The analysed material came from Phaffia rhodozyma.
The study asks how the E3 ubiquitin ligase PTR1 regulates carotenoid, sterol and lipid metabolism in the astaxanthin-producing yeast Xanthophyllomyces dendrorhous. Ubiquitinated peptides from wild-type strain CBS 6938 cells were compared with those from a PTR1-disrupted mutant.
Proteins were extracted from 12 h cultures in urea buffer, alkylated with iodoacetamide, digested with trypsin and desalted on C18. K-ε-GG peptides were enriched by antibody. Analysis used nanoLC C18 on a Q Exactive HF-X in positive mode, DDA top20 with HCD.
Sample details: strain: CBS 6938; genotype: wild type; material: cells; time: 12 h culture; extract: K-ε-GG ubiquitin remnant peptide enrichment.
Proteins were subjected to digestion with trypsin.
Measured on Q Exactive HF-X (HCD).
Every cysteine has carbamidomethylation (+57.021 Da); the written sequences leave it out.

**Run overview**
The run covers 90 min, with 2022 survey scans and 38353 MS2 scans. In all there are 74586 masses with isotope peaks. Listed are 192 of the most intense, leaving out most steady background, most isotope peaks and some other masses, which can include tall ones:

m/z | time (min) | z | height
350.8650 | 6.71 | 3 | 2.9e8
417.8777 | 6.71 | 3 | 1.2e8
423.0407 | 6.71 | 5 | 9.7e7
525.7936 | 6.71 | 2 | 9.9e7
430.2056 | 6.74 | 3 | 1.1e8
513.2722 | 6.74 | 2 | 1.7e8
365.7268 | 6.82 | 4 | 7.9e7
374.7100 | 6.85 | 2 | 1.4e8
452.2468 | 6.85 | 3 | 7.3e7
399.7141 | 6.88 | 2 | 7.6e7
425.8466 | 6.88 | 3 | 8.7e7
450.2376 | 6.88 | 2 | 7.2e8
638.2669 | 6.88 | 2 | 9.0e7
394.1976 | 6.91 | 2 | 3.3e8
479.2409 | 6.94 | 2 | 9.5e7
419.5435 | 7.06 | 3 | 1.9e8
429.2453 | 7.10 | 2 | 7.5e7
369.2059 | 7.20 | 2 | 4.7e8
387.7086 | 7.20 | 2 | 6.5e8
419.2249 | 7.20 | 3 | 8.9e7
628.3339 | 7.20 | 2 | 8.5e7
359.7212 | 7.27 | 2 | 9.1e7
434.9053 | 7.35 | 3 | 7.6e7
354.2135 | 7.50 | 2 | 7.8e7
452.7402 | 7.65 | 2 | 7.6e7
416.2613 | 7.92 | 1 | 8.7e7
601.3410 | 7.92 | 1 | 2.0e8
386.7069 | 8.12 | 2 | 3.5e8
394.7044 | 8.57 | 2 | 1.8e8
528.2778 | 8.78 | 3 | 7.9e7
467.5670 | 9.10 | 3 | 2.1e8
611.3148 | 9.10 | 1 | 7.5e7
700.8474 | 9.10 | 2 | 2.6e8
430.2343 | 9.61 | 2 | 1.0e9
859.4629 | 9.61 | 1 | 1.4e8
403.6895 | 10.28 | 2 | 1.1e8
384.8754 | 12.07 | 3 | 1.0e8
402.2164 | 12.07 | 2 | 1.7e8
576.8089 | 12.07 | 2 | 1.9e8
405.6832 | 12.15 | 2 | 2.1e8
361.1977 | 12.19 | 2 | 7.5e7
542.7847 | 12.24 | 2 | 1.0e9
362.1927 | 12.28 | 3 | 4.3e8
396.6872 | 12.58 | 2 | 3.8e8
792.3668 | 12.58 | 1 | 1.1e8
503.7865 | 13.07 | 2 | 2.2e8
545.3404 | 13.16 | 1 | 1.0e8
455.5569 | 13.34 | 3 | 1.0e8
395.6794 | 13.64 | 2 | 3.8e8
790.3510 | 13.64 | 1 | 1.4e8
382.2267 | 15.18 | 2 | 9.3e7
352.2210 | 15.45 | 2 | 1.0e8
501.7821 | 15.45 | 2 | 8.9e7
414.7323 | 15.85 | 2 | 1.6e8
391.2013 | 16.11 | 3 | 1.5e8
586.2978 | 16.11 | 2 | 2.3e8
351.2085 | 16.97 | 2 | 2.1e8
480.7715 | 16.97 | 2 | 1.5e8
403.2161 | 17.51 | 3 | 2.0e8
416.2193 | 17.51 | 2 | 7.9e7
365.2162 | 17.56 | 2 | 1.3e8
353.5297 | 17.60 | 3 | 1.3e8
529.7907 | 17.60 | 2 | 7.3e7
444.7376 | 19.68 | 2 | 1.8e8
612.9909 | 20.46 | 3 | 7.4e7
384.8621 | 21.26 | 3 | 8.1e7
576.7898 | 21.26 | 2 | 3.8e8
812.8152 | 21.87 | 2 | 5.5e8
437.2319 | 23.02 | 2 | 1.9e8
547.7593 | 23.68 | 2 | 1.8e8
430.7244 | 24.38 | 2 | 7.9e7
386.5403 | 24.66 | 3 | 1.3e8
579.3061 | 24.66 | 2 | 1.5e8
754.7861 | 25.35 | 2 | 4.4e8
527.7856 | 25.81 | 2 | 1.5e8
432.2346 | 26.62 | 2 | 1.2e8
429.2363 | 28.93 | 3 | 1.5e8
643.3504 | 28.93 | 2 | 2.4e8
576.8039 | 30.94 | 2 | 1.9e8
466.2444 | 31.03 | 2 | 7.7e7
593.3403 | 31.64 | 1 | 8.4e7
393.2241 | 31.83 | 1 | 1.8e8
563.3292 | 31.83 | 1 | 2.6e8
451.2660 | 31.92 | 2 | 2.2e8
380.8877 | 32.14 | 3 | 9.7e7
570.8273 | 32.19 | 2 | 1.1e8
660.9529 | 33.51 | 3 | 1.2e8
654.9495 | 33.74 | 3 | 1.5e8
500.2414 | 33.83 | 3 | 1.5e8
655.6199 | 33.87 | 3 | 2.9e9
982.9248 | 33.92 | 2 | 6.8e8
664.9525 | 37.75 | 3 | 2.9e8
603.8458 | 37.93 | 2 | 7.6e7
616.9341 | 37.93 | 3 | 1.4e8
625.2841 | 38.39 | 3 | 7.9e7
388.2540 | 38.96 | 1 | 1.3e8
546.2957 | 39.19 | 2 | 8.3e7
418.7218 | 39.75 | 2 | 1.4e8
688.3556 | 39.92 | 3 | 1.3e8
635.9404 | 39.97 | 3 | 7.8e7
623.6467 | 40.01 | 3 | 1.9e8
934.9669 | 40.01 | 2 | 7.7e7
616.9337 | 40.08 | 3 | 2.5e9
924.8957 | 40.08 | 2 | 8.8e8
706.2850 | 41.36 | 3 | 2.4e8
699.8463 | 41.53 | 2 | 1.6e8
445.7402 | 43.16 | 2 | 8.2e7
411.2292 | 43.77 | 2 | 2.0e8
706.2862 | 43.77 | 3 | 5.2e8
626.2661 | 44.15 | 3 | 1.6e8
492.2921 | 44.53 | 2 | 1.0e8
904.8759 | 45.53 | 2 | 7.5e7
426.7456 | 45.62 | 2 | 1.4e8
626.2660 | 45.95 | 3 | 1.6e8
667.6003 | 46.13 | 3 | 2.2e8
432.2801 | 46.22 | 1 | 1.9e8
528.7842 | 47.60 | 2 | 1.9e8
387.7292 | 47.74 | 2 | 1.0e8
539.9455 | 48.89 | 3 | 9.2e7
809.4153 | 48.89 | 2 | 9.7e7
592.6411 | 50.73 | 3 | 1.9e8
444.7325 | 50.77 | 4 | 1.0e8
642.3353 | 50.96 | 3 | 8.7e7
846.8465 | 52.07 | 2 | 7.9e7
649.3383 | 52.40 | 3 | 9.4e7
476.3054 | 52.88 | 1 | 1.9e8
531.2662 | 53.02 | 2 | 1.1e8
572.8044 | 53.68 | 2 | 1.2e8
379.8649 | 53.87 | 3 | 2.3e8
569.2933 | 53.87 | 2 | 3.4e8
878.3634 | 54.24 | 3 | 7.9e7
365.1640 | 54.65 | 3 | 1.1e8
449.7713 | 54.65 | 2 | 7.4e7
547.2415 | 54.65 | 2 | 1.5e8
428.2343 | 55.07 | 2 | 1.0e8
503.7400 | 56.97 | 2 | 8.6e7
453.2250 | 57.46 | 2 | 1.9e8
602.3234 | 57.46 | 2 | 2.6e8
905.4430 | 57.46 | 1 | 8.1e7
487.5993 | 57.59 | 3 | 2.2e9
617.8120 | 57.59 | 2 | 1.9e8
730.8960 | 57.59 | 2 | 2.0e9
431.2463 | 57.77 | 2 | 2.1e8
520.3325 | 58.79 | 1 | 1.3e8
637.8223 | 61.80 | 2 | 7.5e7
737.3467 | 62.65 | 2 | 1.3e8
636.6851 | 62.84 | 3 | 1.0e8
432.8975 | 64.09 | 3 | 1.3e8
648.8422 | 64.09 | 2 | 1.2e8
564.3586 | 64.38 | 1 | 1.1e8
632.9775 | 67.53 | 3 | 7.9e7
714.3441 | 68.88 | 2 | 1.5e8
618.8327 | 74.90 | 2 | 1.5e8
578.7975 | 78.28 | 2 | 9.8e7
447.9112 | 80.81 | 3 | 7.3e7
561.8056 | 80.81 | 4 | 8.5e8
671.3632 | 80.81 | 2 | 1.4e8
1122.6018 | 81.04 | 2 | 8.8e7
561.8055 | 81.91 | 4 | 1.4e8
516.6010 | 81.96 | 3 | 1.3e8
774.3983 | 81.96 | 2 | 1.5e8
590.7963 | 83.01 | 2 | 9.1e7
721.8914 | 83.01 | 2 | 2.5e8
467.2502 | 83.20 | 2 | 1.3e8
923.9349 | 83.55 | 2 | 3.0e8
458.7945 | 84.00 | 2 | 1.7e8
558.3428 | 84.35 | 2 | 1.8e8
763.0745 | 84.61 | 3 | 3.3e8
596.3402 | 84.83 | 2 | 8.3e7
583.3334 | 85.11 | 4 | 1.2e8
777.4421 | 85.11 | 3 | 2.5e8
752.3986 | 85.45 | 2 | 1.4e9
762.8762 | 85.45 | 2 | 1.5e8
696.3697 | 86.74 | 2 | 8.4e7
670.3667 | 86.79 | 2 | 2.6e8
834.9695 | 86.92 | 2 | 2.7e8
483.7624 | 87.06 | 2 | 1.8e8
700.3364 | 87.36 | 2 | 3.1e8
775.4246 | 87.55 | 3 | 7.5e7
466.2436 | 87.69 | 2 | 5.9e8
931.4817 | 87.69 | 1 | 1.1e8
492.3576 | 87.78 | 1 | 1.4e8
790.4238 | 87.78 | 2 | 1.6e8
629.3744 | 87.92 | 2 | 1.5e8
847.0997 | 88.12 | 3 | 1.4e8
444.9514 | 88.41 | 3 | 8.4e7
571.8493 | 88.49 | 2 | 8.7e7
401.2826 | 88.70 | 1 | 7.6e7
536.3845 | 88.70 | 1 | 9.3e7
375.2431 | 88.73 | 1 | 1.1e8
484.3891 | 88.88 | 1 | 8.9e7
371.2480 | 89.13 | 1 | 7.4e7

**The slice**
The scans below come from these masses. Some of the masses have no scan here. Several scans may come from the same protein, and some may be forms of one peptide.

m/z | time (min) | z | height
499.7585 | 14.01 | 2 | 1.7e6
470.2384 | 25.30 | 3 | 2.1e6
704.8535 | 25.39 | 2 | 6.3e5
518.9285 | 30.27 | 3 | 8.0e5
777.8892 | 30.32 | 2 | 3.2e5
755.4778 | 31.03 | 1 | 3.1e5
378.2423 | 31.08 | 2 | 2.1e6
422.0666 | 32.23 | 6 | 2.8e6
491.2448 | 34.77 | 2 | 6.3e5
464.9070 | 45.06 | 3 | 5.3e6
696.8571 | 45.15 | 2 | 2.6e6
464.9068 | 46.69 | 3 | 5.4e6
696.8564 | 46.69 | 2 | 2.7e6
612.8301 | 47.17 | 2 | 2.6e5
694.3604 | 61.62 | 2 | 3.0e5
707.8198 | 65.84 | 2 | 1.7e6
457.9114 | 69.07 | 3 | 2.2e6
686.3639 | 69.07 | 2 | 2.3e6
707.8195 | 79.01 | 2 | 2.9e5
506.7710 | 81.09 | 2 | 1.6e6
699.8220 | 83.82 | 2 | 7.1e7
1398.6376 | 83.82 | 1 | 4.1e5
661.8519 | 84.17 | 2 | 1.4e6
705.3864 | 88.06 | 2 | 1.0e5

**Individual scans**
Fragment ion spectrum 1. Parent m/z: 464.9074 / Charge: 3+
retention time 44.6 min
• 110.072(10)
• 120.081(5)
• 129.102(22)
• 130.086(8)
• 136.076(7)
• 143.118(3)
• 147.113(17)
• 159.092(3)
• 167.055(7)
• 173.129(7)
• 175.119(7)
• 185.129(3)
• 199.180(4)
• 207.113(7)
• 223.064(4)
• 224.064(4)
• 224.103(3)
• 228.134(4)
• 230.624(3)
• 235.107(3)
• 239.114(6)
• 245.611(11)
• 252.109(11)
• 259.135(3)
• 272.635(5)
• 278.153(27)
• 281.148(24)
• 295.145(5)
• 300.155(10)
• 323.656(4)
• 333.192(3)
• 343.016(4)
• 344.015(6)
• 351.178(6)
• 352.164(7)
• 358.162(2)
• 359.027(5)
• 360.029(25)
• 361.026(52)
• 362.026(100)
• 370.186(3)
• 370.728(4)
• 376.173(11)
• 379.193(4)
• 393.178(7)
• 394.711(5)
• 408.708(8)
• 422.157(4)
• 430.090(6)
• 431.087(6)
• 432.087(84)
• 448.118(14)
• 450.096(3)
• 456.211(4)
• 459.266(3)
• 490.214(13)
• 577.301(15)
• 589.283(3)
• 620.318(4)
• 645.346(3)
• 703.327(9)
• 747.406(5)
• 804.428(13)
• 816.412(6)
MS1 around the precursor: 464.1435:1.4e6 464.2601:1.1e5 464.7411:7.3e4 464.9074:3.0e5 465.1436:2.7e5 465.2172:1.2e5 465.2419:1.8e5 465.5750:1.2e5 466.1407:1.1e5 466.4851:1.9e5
Identified fragments: 147.113 -> y1 +K; 278.153 -> y2 +M; 393.178 -> y3 +D; 577.301 -> y5 +LA; 747.406 -> y7 +GL; 804.428 -> y8 +G; 239.114 -> b2 +TH; 376.173 -> b3 +H; 490.214 -> b4 +N; 245.611 -> b4^2; 589.283 -> b5 +V; 295.145 -> b5^2; 323.656 -> b6^2 +G; 703.327 -> b7 +G; 352.164 -> b7^2; 816.412 -> b8 +L; 408.708 -> b8^2; 129.102 -> y1-H2O; 130.086 -> y1-NH3; 358.162 -> b3-H2O; 228.134 -> GGL internal; 300.155 -> LAD internal; 351.178 -> HNV internal; 110.072 -> immonium H
Best hit: THHNVGGLLADMK
Reliability: 99%

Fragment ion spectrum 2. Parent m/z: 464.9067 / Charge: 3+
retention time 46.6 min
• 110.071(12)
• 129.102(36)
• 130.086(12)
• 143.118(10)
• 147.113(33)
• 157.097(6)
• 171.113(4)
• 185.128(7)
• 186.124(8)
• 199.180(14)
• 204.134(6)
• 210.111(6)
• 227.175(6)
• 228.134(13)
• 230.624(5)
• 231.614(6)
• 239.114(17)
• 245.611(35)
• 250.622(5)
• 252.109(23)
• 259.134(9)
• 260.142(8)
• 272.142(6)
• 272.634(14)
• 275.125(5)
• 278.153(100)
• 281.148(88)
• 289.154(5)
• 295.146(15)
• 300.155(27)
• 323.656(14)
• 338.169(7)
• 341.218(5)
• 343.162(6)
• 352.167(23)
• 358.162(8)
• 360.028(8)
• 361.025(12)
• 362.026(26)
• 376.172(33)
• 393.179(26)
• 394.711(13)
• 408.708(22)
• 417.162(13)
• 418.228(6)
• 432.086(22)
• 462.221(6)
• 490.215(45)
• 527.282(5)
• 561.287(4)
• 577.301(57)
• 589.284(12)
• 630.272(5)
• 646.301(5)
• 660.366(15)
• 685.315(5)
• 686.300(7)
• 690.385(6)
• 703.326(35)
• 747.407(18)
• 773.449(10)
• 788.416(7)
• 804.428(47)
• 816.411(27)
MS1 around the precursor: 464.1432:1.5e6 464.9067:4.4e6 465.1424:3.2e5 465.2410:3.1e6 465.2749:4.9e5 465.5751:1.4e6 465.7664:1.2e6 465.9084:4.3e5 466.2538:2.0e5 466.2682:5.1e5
The same precursor as scan 1, but 2 min later. The peaks in common include scan 1's b8, b8^2, y1, y2, y3, y5, y7 and y8.
Identified fragments: 147.113 -> y1 +K; 278.153 -> y2 +M; 393.179 -> y3 +D; 577.301 -> y5 +LA; 289.154 -> y5^2; 690.385 -> y6 +L; 747.407 -> y7 +G; 804.428 -> y8 +G; 239.114 -> b2 +TH; 376.172 -> b3 +H; 490.215 -> b4 +N; 245.611 -> b4^2; 589.284 -> b5 +V; 295.146 -> b5^2; 646.301 -> b6 +G; 323.656 -> b6^2; 703.326 -> b7 +G; 352.167 -> b7^2; 816.411 -> b8 +L; 408.708 -> b8^2; 129.102 -> y1-H2O; 130.086 -> y1-NH3; 260.142 -> y2-H2O; 358.162 -> b3-H2O; 685.315 -> b7-H2O; 686.300 -> b7-NH3; 343.162 -> b7-H2O^2; 462.221 -> a4; 561.287 -> a5; 788.416 -> a8; 143.118 -> GL-CO internal; 157.097 -> VG internal; 171.113 -> GL internal; 185.128 -> LA internal; 199.180 -> LL-CO internal; 227.175 -> LL internal; 228.134 -> GGL internal; 252.109 -> HN internal; 275.125 -> HH internal; 300.155 -> LAD internal; 341.218 -> GGLL internal; 110.071 -> immonium H
Best hit: THHNVGGLLADMK
Reliability: 99%

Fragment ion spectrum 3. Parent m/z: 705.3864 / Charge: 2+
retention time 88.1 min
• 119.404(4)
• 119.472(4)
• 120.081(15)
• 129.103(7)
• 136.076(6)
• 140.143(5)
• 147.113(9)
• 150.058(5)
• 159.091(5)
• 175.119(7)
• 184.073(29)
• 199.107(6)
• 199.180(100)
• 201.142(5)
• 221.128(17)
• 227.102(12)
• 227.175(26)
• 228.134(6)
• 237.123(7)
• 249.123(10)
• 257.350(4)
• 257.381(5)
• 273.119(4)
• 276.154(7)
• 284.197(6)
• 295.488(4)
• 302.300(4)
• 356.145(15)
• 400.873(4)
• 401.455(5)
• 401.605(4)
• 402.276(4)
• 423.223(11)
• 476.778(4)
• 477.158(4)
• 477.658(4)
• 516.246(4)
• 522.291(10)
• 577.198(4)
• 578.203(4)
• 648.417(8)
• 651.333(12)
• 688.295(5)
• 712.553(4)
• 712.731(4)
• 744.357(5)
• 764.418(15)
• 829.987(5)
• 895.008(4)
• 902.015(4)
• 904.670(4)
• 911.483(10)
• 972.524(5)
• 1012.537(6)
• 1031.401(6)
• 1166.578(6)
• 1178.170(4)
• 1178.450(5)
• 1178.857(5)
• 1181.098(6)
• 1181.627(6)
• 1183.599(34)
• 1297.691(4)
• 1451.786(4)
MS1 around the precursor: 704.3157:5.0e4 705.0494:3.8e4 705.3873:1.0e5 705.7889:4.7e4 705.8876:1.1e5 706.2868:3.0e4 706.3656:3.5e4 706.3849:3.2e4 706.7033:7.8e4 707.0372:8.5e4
Identified fragments: 147.113 -> y1 +K; 276.154 -> y2 +E; 423.223 -> y3 +F; 522.291 -> y4 +V; 651.333 -> y5 +E; 764.418 -> y6 +I; 911.483 -> y7 +F; 1012.537 -> y8 +T; 1183.599 -> y10 +GN; 227.175 -> b2 +II; 284.197 -> b3 +G; 129.103 -> y1-H2O; 1166.578 -> y10-NH3; 199.180 -> a2; 221.128 -> TF-CO internal; 249.123 -> TF internal; 273.119 -> GNT internal; 120.081 -> immonium F
Best hit: IIGNTFIEVFEK
Reliability: 99%

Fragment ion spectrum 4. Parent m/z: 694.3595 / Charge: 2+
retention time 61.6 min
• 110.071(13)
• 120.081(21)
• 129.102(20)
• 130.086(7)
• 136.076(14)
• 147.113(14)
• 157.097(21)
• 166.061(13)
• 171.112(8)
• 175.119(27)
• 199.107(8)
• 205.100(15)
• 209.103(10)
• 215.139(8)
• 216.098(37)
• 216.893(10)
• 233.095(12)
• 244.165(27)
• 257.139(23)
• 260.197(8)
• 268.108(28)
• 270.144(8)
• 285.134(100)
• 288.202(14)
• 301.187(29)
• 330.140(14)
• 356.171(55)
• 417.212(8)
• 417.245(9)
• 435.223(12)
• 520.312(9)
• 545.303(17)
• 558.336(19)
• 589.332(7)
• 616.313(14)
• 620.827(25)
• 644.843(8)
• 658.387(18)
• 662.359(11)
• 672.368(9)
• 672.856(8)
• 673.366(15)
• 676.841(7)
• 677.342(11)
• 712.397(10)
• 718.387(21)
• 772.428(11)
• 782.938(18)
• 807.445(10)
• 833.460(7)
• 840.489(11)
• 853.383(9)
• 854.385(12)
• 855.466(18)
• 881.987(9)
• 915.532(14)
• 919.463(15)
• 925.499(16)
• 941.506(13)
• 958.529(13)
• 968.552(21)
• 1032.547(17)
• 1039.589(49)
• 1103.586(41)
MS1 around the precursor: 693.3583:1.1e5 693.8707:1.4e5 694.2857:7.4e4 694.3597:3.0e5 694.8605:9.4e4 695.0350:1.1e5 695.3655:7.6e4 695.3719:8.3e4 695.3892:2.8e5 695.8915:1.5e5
Identified fragments: 175.119 -> y1 +R; 288.202 -> y2 +L; 558.336 -> y5 +NGV; 673.366 -> y6 +D; 772.428 -> y7 +V; 919.463 -> y8 +M(ox); 1032.547 -> y9 +I; 1103.586 -> y10 +A; 620.827 -> y11^2 +H; 285.134 -> b2 +FH; 356.171 -> b3 +A; 855.466 -> y8-CH4SO; 968.552 -> y9-CH4SO; 1039.589 -> y10-CH4SO; 257.139 -> a2; 662.359 -> parent-CH4SO^2; 110.071 -> immonium H; 120.081 -> immonium F
Best hit: FHAIM(ox)VDNGVLR
Reliability: 99%

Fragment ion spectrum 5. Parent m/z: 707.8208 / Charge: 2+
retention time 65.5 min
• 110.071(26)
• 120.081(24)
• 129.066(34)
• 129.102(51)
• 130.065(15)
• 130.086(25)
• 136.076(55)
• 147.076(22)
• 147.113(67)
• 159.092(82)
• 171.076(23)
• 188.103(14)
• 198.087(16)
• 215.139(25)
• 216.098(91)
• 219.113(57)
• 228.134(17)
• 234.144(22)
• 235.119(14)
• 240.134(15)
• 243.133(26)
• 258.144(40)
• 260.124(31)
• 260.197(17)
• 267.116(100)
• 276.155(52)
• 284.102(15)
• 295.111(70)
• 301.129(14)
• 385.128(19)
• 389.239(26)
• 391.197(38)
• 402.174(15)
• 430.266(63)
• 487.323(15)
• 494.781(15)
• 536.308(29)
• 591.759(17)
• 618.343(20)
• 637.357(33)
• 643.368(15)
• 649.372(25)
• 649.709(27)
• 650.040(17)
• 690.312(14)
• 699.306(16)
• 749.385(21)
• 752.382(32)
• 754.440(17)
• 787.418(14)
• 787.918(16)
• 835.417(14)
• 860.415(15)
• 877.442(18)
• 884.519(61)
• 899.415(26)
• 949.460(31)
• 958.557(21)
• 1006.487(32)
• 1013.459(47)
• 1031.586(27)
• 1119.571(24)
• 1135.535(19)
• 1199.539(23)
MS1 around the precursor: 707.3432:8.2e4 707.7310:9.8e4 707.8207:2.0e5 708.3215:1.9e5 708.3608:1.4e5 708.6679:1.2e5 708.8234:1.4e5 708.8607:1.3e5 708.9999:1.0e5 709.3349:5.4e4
Identified fragments: 147.113 -> y1 +K; 276.155 -> y2 +E; 389.239 -> y3 +I; 536.308 -> y4 +F; 637.357 -> y5 +T; 752.382 -> y6 +D; 899.415 -> y7 +M(ox); 1013.459 -> y8 +N; 1199.539 -> y9 +W; 216.098 -> b2 +TN; 402.174 -> b3 +W; 129.102 -> y1-H2O; 130.086 -> y1-NH3; 258.144 -> y2-H2O; 835.417 -> y7-CH4SO; 949.460 -> y8-CH4SO; 1135.535 -> y9-CH4SO; 591.759 -> y9-NH3^2; 198.087 -> b2-H2O; 188.103 -> a2; 699.306 -> parent-NH3^2; 120.081 -> immonium F; 159.092 -> immonium W
Best hit: TNWNM(ox)DTFIEK
Reliability: 99%

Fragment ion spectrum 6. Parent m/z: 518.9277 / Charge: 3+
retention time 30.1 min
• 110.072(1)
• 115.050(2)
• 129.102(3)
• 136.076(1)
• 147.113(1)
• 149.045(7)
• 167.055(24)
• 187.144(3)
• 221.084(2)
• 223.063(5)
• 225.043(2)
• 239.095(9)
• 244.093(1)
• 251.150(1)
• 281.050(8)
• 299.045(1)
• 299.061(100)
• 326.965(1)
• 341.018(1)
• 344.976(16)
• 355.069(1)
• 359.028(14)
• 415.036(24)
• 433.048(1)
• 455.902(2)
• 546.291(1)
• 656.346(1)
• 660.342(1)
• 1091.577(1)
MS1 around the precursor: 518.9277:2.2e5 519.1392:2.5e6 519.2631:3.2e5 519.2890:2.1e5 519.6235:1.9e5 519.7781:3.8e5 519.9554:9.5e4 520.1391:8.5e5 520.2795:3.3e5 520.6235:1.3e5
Identified fragments: 147.113 -> y1 +K; 656.346 -> y10^2; 115.050 -> b2 +GG; 244.093 -> b3 +E; 129.102 -> y1-H2O; 110.072 -> immonium H
Best hit: GGEAK(gg)QVHEMLNK
Reliability: 90%

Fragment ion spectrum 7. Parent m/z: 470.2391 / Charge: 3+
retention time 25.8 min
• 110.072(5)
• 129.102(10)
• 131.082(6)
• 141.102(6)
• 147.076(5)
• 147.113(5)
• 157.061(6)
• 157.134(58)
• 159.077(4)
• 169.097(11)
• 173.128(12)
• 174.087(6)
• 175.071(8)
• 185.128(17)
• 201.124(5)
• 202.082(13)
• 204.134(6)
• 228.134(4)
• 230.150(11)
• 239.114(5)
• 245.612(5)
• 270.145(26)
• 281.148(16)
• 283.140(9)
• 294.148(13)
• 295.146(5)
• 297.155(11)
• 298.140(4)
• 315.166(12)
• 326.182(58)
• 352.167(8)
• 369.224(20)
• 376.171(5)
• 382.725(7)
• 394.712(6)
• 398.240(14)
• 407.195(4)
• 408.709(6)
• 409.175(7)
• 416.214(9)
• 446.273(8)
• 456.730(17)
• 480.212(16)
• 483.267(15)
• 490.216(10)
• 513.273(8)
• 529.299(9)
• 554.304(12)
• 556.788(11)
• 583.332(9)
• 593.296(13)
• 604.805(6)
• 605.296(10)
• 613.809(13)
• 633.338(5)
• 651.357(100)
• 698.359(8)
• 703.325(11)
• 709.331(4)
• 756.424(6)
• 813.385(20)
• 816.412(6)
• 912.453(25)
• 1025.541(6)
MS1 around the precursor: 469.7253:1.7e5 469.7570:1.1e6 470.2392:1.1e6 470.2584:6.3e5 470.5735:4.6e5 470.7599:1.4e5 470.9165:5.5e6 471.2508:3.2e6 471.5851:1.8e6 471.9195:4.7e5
Compared with scan 1, the neutral mass is about 16.00 Da heavier. The peaks in common include scan 1's b4, b4^2, b5^2, b7, b7^2, b8, b8^2 and y1. Moved by the same mass: that scan's y2 to 294.148, y3 to 409.175, y5 to 593.296.
Identified fragments: 147.113 -> y1 +K; 294.148 -> y2 +M(ox); 409.175 -> y3 +D; 480.212 -> y4 +A; 593.296 -> y5 +L; 297.155 -> y5^2; 239.114 -> b2 +TH; 376.171 -> b3 +H; 490.216 -> b4 +N; 245.612 -> b4^2; 295.146 -> b5^2 +V; 703.325 -> b7 +GG; 352.167 -> b7^2; 816.412 -> b8 +L; 408.709 -> b8^2; 129.102 -> y1-H2O; 230.150 -> y2-CH4SO; 416.214 -> y4-CH4SO; 529.299 -> y5-CH4SO; 756.424 -> y8-CH4SO; 228.134 -> GGL internal; 110.072 -> immonium H
Best hit: THHNVGGLLADM(ox)K
Reliability: 99%
Further peaks fit a co-eluting peptide: SSLPANPPR, 2+, precursor 469.76. Ions: 175.071 -> b2; 369.224 -> y3; 483.267 -> y4; 554.304 -> y5; 651.357 -> y6

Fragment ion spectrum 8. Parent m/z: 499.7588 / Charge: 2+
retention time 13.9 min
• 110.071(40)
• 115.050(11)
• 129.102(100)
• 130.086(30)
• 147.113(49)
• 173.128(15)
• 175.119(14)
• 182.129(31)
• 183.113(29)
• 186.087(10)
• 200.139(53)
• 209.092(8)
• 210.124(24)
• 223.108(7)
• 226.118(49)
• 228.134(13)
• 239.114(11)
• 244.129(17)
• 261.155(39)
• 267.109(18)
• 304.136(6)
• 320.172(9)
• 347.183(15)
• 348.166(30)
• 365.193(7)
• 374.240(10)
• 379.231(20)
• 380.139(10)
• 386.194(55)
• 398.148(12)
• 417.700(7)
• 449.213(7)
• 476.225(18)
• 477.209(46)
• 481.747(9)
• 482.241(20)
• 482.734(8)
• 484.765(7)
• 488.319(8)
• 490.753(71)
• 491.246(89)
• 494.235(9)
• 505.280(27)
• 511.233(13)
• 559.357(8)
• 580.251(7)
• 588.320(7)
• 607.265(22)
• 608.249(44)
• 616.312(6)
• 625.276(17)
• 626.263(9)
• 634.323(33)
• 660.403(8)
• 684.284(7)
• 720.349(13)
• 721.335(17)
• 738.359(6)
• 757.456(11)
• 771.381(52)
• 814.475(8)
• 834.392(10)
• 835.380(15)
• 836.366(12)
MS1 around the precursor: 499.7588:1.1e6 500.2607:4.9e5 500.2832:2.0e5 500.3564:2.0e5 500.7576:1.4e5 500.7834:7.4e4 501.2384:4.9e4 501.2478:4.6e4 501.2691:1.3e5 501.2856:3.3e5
Identified fragments: 147.113 -> y1 +K; 261.155 -> y2 +N; 374.240 -> y3 +L; 505.280 -> y4 +M; 634.323 -> y5 +E; 771.381 -> y6 +H; 386.194 -> y6^2; 228.134 -> b2 +QV; 365.193 -> b3 +H; 494.235 -> b4 +E; 625.276 -> b5 +M; 738.359 -> b6 +L; 129.102 -> y1-H2O; 130.086 -> y1-NH3; 244.129 -> y2-NH3; 616.312 -> y5-H2O; 210.124 -> b2-H2O; 347.183 -> b3-H2O; 348.166 -> b3-NH3; 476.225 -> b4-H2O; 477.209 -> b4-NH3; 607.265 -> b5-H2O; 608.249 -> b5-NH3; 304.136 -> b5-H2O^2; 720.349 -> b6-H2O; 721.335 -> b6-NH3; 834.392 -> b7-H2O; 835.380 -> b7-NH3; 417.700 -> b7-H2O^2; 200.139 -> a2; 490.753 -> parent-H2O^2; 491.246 -> parent-NH3^2; 239.114 -> HE-CO internal; 267.109 -> HE internal; 380.139 -> HEM-H2O internal; 398.148 -> HEM internal; 511.233 -> HEML internal; 110.071 -> immonium H
Best hit: QVHEMLNK
Reliability: 99%

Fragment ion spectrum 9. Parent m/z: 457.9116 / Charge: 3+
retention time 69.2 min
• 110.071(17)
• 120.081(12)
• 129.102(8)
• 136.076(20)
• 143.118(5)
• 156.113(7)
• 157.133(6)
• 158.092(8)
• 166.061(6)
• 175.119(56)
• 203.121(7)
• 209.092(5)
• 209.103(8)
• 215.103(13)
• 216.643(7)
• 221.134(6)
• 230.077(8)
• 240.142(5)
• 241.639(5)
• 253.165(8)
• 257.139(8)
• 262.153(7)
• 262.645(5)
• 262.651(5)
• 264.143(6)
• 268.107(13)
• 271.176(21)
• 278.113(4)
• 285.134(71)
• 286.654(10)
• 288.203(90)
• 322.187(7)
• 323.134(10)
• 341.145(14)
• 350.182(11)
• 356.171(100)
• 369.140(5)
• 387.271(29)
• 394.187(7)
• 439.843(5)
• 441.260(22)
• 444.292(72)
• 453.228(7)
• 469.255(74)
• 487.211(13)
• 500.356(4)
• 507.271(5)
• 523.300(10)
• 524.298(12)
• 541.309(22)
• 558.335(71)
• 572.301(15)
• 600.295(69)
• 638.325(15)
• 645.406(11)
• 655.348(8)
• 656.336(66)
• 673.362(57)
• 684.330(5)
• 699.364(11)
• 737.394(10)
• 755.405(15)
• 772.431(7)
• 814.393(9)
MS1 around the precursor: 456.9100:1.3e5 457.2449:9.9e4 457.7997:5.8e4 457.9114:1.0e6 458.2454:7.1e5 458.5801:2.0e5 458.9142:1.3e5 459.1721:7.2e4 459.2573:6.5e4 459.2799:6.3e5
Against scan 4, this peptide measures about 15.99 Da lighter. Shared peaks include that scan's b2, b3, y1, y2, y5, y6 and y7.
Identified fragments: 175.119 -> y1 +R; 288.203 -> y2 +L; 387.271 -> y3 +V; 444.292 -> y4 +G; 558.335 -> y5 +N; 673.362 -> y6 +D; 772.431 -> y7 +V; 285.134 -> b2 +FH; 356.171 -> b3 +A; 469.255 -> b4 +I; 600.295 -> b5 +M; 699.364 -> b6 +V; 350.182 -> b6^2; 814.393 -> b7 +D; 158.092 -> y1-NH3; 271.176 -> y2-NH3; 541.309 -> y5-NH3; 655.348 -> y6-H2O; 656.336 -> y6-NH3; 755.405 -> y7-NH3; 257.139 -> a2; 441.260 -> a4; 572.301 -> a5; 209.103 -> HA internal; 215.103 -> VD internal; 230.077 -> DN internal; 322.187 -> HAI internal; 453.228 -> HAIM internal; 110.071 -> immonium H; 120.081 -> immonium F
Best hit: FHAIMVDNGVLR
Reliability: 99%

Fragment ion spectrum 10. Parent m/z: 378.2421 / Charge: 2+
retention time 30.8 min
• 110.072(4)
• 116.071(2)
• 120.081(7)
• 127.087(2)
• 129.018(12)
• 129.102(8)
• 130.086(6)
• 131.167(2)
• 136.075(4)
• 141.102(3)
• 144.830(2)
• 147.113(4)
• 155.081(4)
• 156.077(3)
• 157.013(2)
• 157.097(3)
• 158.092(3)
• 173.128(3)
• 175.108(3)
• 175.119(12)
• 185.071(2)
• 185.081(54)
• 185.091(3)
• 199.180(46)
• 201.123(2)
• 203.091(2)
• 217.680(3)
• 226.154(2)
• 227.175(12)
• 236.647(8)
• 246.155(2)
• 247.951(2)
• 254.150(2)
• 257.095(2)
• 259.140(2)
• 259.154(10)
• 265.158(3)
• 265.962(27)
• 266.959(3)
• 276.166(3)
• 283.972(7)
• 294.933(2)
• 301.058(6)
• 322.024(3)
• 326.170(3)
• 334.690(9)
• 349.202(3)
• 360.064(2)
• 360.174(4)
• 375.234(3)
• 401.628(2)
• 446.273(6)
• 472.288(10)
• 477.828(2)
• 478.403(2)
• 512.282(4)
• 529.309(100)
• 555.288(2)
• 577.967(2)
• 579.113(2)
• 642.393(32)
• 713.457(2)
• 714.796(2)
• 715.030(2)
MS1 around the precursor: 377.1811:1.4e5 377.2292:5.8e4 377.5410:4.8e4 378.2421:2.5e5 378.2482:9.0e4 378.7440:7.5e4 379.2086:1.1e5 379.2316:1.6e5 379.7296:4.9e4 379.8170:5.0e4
Identified fragments: 175.119 -> y1 +R; 276.166 -> y2 +T; 375.234 -> y3 +V; 472.288 -> y4 +P; 236.647 -> y4^2; 529.309 -> y5 +G; 265.158 -> y5^2; 642.393 -> y6 +L; 227.175 -> b2 +IL; 158.092 -> y1-NH3; 259.140 -> y2-NH3; 512.282 -> y5-NH3; 199.180 -> a2; 127.087 -> GP-CO internal; 155.081 -> GP internal; 173.128 -> VT-CO internal; 201.123 -> VT internal; 254.150 -> GPV internal
Best hit: ILGPVTR
Reliability: 99%

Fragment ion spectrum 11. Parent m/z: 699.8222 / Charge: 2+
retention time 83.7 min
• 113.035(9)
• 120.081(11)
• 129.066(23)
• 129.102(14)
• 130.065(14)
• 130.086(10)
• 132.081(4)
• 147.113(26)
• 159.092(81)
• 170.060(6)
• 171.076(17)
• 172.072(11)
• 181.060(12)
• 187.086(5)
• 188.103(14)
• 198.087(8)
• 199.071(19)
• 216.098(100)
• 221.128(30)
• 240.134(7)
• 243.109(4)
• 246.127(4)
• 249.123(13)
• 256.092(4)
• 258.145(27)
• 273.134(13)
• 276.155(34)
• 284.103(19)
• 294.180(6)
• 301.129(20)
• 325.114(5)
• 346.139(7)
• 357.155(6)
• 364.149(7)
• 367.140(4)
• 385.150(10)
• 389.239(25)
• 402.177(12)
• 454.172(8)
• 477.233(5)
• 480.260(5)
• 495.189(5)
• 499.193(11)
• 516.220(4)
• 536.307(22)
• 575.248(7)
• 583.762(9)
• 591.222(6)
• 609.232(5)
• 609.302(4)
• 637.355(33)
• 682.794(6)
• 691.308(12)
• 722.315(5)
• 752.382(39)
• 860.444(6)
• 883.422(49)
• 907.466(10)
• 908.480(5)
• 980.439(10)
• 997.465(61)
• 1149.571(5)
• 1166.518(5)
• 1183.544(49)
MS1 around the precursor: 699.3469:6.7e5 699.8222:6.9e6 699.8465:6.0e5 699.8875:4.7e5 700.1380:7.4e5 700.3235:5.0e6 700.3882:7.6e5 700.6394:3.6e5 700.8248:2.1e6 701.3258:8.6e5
Relative to scan 5, the neutral mass is about 16.00 Da lighter. Recurring here: that scan's b2, b3, y1, y2, y3, y4, y5 and y6. Shifted by that mass: that scan's y7 to 883.422, y8 to 997.465, y9 to 1183.544.
Identified fragments: 147.113 -> y1 +K; 276.155 -> y2 +E; 389.239 -> y3 +I; 536.307 -> y4 +F; 637.355 -> y5 +T; 752.382 -> y6 +D; 883.422 -> y7 +M; 997.465 -> y8 +N; 1183.544 -> y9 +W; 216.098 -> b2 +TN; 402.177 -> b3 +W; 516.220 -> b4 +N; 129.102 -> y1-H2O; 130.086 -> y1-NH3; 258.145 -> y2-H2O; 980.439 -> y8-NH3; 1166.518 -> y9-NH3; 583.762 -> y9-NH3^2; 198.087 -> b2-H2O; 199.071 -> b2-NH3; 385.150 -> b3-NH3; 499.193 -> b4-NH3; 188.103 -> a2; 691.308 -> parent-NH3^2; 221.128 -> TF-CO internal; 249.123 -> TF internal; 273.134 -> NW-CO internal; 301.129 -> NW internal; 346.139 -> DTF-H2O internal; 364.149 -> DTF internal; 477.233 -> DTFI internal; 495.189 -> MDTF internal; 120.081 -> immonium F; 159.092 -> immonium W
Best hit: TNWNMDTFIEK
Reliability: 99%

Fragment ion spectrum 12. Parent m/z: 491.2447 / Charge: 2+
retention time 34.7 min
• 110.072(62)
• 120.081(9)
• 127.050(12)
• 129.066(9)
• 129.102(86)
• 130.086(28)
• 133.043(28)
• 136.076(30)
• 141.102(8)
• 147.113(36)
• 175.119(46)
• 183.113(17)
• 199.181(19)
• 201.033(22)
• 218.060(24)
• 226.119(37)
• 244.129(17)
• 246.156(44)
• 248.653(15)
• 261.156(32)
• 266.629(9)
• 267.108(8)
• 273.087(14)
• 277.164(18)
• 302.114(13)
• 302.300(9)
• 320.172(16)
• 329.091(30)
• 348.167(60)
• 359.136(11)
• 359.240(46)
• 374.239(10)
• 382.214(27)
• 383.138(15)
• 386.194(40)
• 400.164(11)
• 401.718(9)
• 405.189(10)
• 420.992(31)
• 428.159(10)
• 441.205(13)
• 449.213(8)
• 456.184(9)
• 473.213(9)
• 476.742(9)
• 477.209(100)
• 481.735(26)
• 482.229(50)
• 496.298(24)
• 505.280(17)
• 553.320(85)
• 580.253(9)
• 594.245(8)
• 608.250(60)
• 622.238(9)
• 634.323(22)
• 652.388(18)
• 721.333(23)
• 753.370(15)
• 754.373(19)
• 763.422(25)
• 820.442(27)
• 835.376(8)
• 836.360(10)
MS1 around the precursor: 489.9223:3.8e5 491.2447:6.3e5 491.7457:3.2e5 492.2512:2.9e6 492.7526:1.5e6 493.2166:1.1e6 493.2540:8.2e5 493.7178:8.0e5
Against scan 8, this peptide measures about 17.03 Da lighter. The peaks in common include scan 8's y1, y2, y3, y4, y5 and y6^2. Shifted by that mass: scan 8's b3 to 348.167, b4 to 477.209, b5 to 608.250, b6 to 721.333.
Identified fragments: 147.113 -> y1 +K; 261.156 -> y2 +N; 374.239 -> y3 +L; 505.280 -> y4 +M; 634.323 -> y5 +E; 386.194 -> y6^2 +H; 348.167 -> b3 +(pyro)-QVH; 477.209 -> b4 +E; 608.250 -> b5 +M; 721.333 -> b6 +L; 835.376 -> b7 +N; 129.102 -> y1-H2O; 130.086 -> y1-NH3; 244.129 -> y2-NH3; 753.370 -> y6-H2O; 183.113 -> a2; 320.172 -> a3; 449.213 -> a4; 580.253 -> a5; 110.072 -> immonium H
Best hit: (pyro)-QVHEMLNK
Reliability: 99%

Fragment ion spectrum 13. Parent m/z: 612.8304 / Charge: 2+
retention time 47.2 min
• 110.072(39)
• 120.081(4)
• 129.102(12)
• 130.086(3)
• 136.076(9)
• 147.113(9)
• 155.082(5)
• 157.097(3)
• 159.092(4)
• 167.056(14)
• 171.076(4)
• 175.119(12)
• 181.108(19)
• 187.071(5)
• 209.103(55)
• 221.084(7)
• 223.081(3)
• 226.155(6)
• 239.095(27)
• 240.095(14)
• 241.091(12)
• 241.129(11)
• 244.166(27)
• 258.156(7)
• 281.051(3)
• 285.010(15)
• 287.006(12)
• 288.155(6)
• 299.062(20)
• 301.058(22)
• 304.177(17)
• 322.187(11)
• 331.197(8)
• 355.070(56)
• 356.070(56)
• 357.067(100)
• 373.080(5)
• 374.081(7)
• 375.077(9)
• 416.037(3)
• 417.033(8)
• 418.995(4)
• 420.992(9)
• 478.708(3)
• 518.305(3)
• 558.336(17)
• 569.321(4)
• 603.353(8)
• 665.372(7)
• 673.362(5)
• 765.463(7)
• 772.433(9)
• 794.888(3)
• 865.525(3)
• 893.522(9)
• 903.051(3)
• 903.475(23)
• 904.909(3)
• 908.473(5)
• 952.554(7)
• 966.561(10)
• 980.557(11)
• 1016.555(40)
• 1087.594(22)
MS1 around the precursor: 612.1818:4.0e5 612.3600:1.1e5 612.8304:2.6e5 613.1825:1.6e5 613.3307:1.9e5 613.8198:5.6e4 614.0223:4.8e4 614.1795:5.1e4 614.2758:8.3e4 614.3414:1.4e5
Relative to scan 9, the neutral mass is about 147.07 Da lighter. The peaks in common include that scan's y1, y5, y6 and y7. Moved by the same mass: scan 9's b3 to 209.103 (b2 here), b4 to 322.187 (b3 here).
Identified fragments: 175.119 -> y1 +R; 558.336 -> y5; 673.362 -> y6 +D; 772.433 -> y7 +V; 903.475 -> y8 +M; 1016.555 -> y9 +I; 1087.594 -> y10 +A; 209.103 -> b2 +HA; 322.187 -> b3 +I; 304.177 -> b3-H2O; 181.108 -> a2; 110.072 -> immonium H
Best hit: HAIMVDNGVLR
Reliability: 99%

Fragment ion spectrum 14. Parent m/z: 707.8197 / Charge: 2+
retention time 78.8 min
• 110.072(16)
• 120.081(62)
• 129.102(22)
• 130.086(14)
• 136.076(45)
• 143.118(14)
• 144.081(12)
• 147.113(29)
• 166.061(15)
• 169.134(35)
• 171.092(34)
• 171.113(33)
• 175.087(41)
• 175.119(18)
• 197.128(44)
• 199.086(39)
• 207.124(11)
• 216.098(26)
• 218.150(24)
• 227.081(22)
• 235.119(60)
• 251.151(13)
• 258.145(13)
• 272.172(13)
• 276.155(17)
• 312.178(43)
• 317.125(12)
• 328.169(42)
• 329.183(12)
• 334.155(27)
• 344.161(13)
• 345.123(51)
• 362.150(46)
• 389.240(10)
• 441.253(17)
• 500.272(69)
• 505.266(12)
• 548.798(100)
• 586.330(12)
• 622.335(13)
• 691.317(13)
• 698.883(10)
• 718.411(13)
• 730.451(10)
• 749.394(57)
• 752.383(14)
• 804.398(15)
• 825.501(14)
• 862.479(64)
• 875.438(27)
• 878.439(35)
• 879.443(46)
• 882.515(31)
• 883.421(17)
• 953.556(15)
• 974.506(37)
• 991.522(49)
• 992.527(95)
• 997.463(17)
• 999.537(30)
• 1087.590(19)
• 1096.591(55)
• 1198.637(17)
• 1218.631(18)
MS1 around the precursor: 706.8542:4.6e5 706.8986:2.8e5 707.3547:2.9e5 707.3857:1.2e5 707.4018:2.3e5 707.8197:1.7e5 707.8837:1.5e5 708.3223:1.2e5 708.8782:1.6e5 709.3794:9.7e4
Same precursor as scan 5, but 13 min later. The peaks in common include that scan's b2, y1, y2, y3 and y6.
Identified fragments: 147.113 -> y1 +K; 276.155 -> y2 +E; 389.240 -> y3 +I; 752.383 -> y6 +DTF; 216.098 -> b2 +TN; 129.102 -> y1-H2O; 130.086 -> y1-NH3; 258.145 -> y2-H2O; 120.081 -> immonium F
Best hit: TNWNM(ox)DTFIEK
Reliability: 50%
Also possible: TNW(ox)NMDTFIEK (prob. 40%)
These differ only in where the modification sits.
Further peaks fit a co-eluting peptide: VAFPHLYNSLPR, 2+, precursor 707.39. Ions: 171.113 -> b2; 175.119 -> y1; 272.172 -> y2; 586.330 -> y5; 749.394 -> y6; 862.479 -> y7; 999.537 -> y8; 1096.591 -> y9

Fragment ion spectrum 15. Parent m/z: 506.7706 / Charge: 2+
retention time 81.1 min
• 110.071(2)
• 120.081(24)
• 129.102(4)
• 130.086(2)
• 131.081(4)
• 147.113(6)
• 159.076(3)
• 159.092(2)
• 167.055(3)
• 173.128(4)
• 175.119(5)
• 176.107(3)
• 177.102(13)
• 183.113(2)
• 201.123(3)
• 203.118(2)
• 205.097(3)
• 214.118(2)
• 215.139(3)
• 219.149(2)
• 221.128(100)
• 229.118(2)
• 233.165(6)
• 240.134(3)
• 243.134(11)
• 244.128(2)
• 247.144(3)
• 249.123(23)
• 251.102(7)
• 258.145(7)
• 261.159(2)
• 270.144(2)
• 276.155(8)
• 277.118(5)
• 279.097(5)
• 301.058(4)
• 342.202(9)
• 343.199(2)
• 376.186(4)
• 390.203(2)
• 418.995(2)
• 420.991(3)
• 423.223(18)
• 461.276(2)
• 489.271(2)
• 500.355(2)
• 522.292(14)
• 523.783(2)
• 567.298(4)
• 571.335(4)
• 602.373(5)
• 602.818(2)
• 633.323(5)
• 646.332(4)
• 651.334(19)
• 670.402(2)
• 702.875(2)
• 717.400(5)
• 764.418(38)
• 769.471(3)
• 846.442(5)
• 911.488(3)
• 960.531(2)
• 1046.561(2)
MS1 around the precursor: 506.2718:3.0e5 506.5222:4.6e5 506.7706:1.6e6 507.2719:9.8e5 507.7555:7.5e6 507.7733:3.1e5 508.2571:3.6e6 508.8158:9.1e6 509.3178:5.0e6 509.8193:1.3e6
Compared with scan 3, this peptide measures about 397.23 Da lighter. The peaks in common include that scan's y1, y2, y3, y4, y5, y6 and y7.
Identified fragments: 147.113 -> y1 +K; 276.155 -> y2 +E; 423.223 -> y3 +F; 522.292 -> y4 +V; 651.334 -> y5 +E; 764.418 -> y6 +I; 911.488 -> y7 +F; 249.123 -> b2 +TF; 129.102 -> y1-H2O; 130.086 -> y1-NH3; 258.145 -> y2-H2O; 633.323 -> y5-H2O; 221.128 -> a2; 201.123 -> EV-CO internal; 215.139 -> IE-CO internal; 219.149 -> VF-CO internal; 229.118 -> EV internal; 233.165 -> FI-CO internal; 243.134 -> IE internal; 247.144 -> VF internal; 261.159 -> FI internal; 277.118 -> FE internal; 342.202 -> IEV internal; 376.186 -> EVF internal; 390.203 -> FIE internal; 489.271 -> FIEV internal; 120.081 -> immonium F
Best hit: TFIEVFEK
Reliability: 99%

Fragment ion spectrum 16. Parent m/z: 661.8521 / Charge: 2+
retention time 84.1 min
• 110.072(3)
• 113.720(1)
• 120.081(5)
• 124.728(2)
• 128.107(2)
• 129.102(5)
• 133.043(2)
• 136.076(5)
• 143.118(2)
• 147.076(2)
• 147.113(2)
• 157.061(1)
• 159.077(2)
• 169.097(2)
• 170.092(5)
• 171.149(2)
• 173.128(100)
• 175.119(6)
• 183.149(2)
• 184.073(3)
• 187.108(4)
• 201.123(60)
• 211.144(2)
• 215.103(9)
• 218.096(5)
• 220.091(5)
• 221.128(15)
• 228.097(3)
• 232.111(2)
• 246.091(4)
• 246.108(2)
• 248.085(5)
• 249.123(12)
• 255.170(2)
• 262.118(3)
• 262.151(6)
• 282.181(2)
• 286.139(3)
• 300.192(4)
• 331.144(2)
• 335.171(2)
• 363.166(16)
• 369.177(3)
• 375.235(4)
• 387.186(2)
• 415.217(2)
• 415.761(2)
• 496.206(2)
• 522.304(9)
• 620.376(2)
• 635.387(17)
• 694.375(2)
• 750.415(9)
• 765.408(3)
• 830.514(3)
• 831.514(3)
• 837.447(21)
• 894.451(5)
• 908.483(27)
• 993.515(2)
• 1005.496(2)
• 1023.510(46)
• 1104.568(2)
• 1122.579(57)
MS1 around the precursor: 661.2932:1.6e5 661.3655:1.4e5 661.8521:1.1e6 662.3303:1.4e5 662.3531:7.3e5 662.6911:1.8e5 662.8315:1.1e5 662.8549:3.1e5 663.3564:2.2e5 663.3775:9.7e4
Identified fragments: 175.119 -> y1 +R; 262.151 -> y2 +S; 375.235 -> y3 +L; 522.304 -> y4 +F; 635.387 -> y5 +L; 750.415 -> y6 +D; 837.447 -> y7 +S; 908.483 -> y8 +A; 1023.510 -> y9 +D; 1122.579 -> y10 +V; 201.123 -> b2 +TV; 300.192 -> b3 +V; 415.217 -> b4 +D; 1005.496 -> y9-H2O; 1104.568 -> y10-H2O; 282.181 -> b3-H2O; 173.128 -> a2; 159.077 -> AS internal; 187.108 -> VD-CO internal; 215.103 -> VD internal; 286.139 -> VDA internal; 387.186 -> ASDL internal; 120.081 -> immonium F
Best hit: TVVDASDLFLSR
Reliability: 99%

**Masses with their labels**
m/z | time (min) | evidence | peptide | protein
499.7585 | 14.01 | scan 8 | QVHEMLNK | GMP synthase [glutamine-hydrolyzing] (A0A0F7SW37)
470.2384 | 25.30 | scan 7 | THHNVGGLLADM(ox)K | GMP synthase [glutamine-hydrolyzing] (A0A0F7SW37)
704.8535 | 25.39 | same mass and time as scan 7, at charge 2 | THHNVGGLLADM(ox)K | GMP synthase [glutamine-hydrolyzing] (A0A0F7SW37)
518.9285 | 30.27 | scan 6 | GGEAK(gg)QVHEMLNK | GMP synthase [glutamine-hydrolyzing] (A0A0F7SW37)
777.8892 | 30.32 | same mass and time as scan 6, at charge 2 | GGEAK(gg)QVHEMLNK | GMP synthase [glutamine-hydrolyzing] (A0A0F7SW37)
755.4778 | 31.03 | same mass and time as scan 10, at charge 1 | ILGPVTR | GMP synthase [glutamine-hydrolyzing] (A0A0F7SW37)
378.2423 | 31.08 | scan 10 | ILGPVTR | GMP synthase [glutamine-hydrolyzing] (A0A0F7SW37)
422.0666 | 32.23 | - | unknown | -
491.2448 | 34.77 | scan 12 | (pyro)-QVHEMLNK | GMP synthase [glutamine-hydrolyzing] (A0A0F7SW37)
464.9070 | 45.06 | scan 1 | THHNVGGLLADMK | GMP synthase [glutamine-hydrolyzing] (A0A0F7SW37)
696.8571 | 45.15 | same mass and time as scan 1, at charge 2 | THHNVGGLLADMK | GMP synthase [glutamine-hydrolyzing] (A0A0F7SW37)
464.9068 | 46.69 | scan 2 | THHNVGGLLADMK | GMP synthase [glutamine-hydrolyzing] (A0A0F7SW37)
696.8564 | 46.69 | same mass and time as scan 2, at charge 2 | THHNVGGLLADMK | GMP synthase [glutamine-hydrolyzing] (A0A0F7SW37)
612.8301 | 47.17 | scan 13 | HAIMVDNGVLR | GMP synthase [glutamine-hydrolyzing] (A0A0F7SW37)
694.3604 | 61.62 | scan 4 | FHAIM(ox)VDNGVLR | GMP synthase [glutamine-hydrolyzing] (A0A0F7SW37)
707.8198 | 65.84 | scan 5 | TNWNM(ox)DTFIEK | GMP synthase [glutamine-hydrolyzing] (A0A0F7SW37)
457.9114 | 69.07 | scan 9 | FHAIMVDNGVLR | GMP synthase [glutamine-hydrolyzing] (A0A0F7SW37)
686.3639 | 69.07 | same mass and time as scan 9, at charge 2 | FHAIMVDNGVLR | GMP synthase [glutamine-hydrolyzing] (A0A0F7SW37)
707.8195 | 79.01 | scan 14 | TNWNM(ox)DTFIEK (site uncertain) | GMP synthase [glutamine-hydrolyzing] (A0A0F7SW37)
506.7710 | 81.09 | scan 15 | TFIEVFEK | GMP synthase [glutamine-hydrolyzing] (A0A0F7SW37)
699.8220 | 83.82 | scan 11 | TNWNMDTFIEK | GMP synthase [glutamine-hydrolyzing] (A0A0F7SW37)
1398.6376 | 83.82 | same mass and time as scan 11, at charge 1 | TNWNMDTFIEK | GMP synthase [glutamine-hydrolyzing] (A0A0F7SW37)
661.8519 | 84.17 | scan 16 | TVVDASDLFLSR | GMP synthase [glutamine-hydrolyzing] (A0A0F7SW37)
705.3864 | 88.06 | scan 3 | IIGNTFIEVFEK | GMP synthase [glutamine-hydrolyzing] (A0A0F7SW37)

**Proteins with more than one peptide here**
- Scans 1, 2, 3, 4, 5, 6, 7, 8, 9, 10, 11, 12, 13, 14, 15 and 16: 10 peptides of GMP synthase [glutamine-hydrolyzing] (A0A0F7SW37, Phaffia rhodozyma). These scans cover residues 211-221, 261-285, 292-303, 316-327, 375-387 and 430-436 of its 543 residues.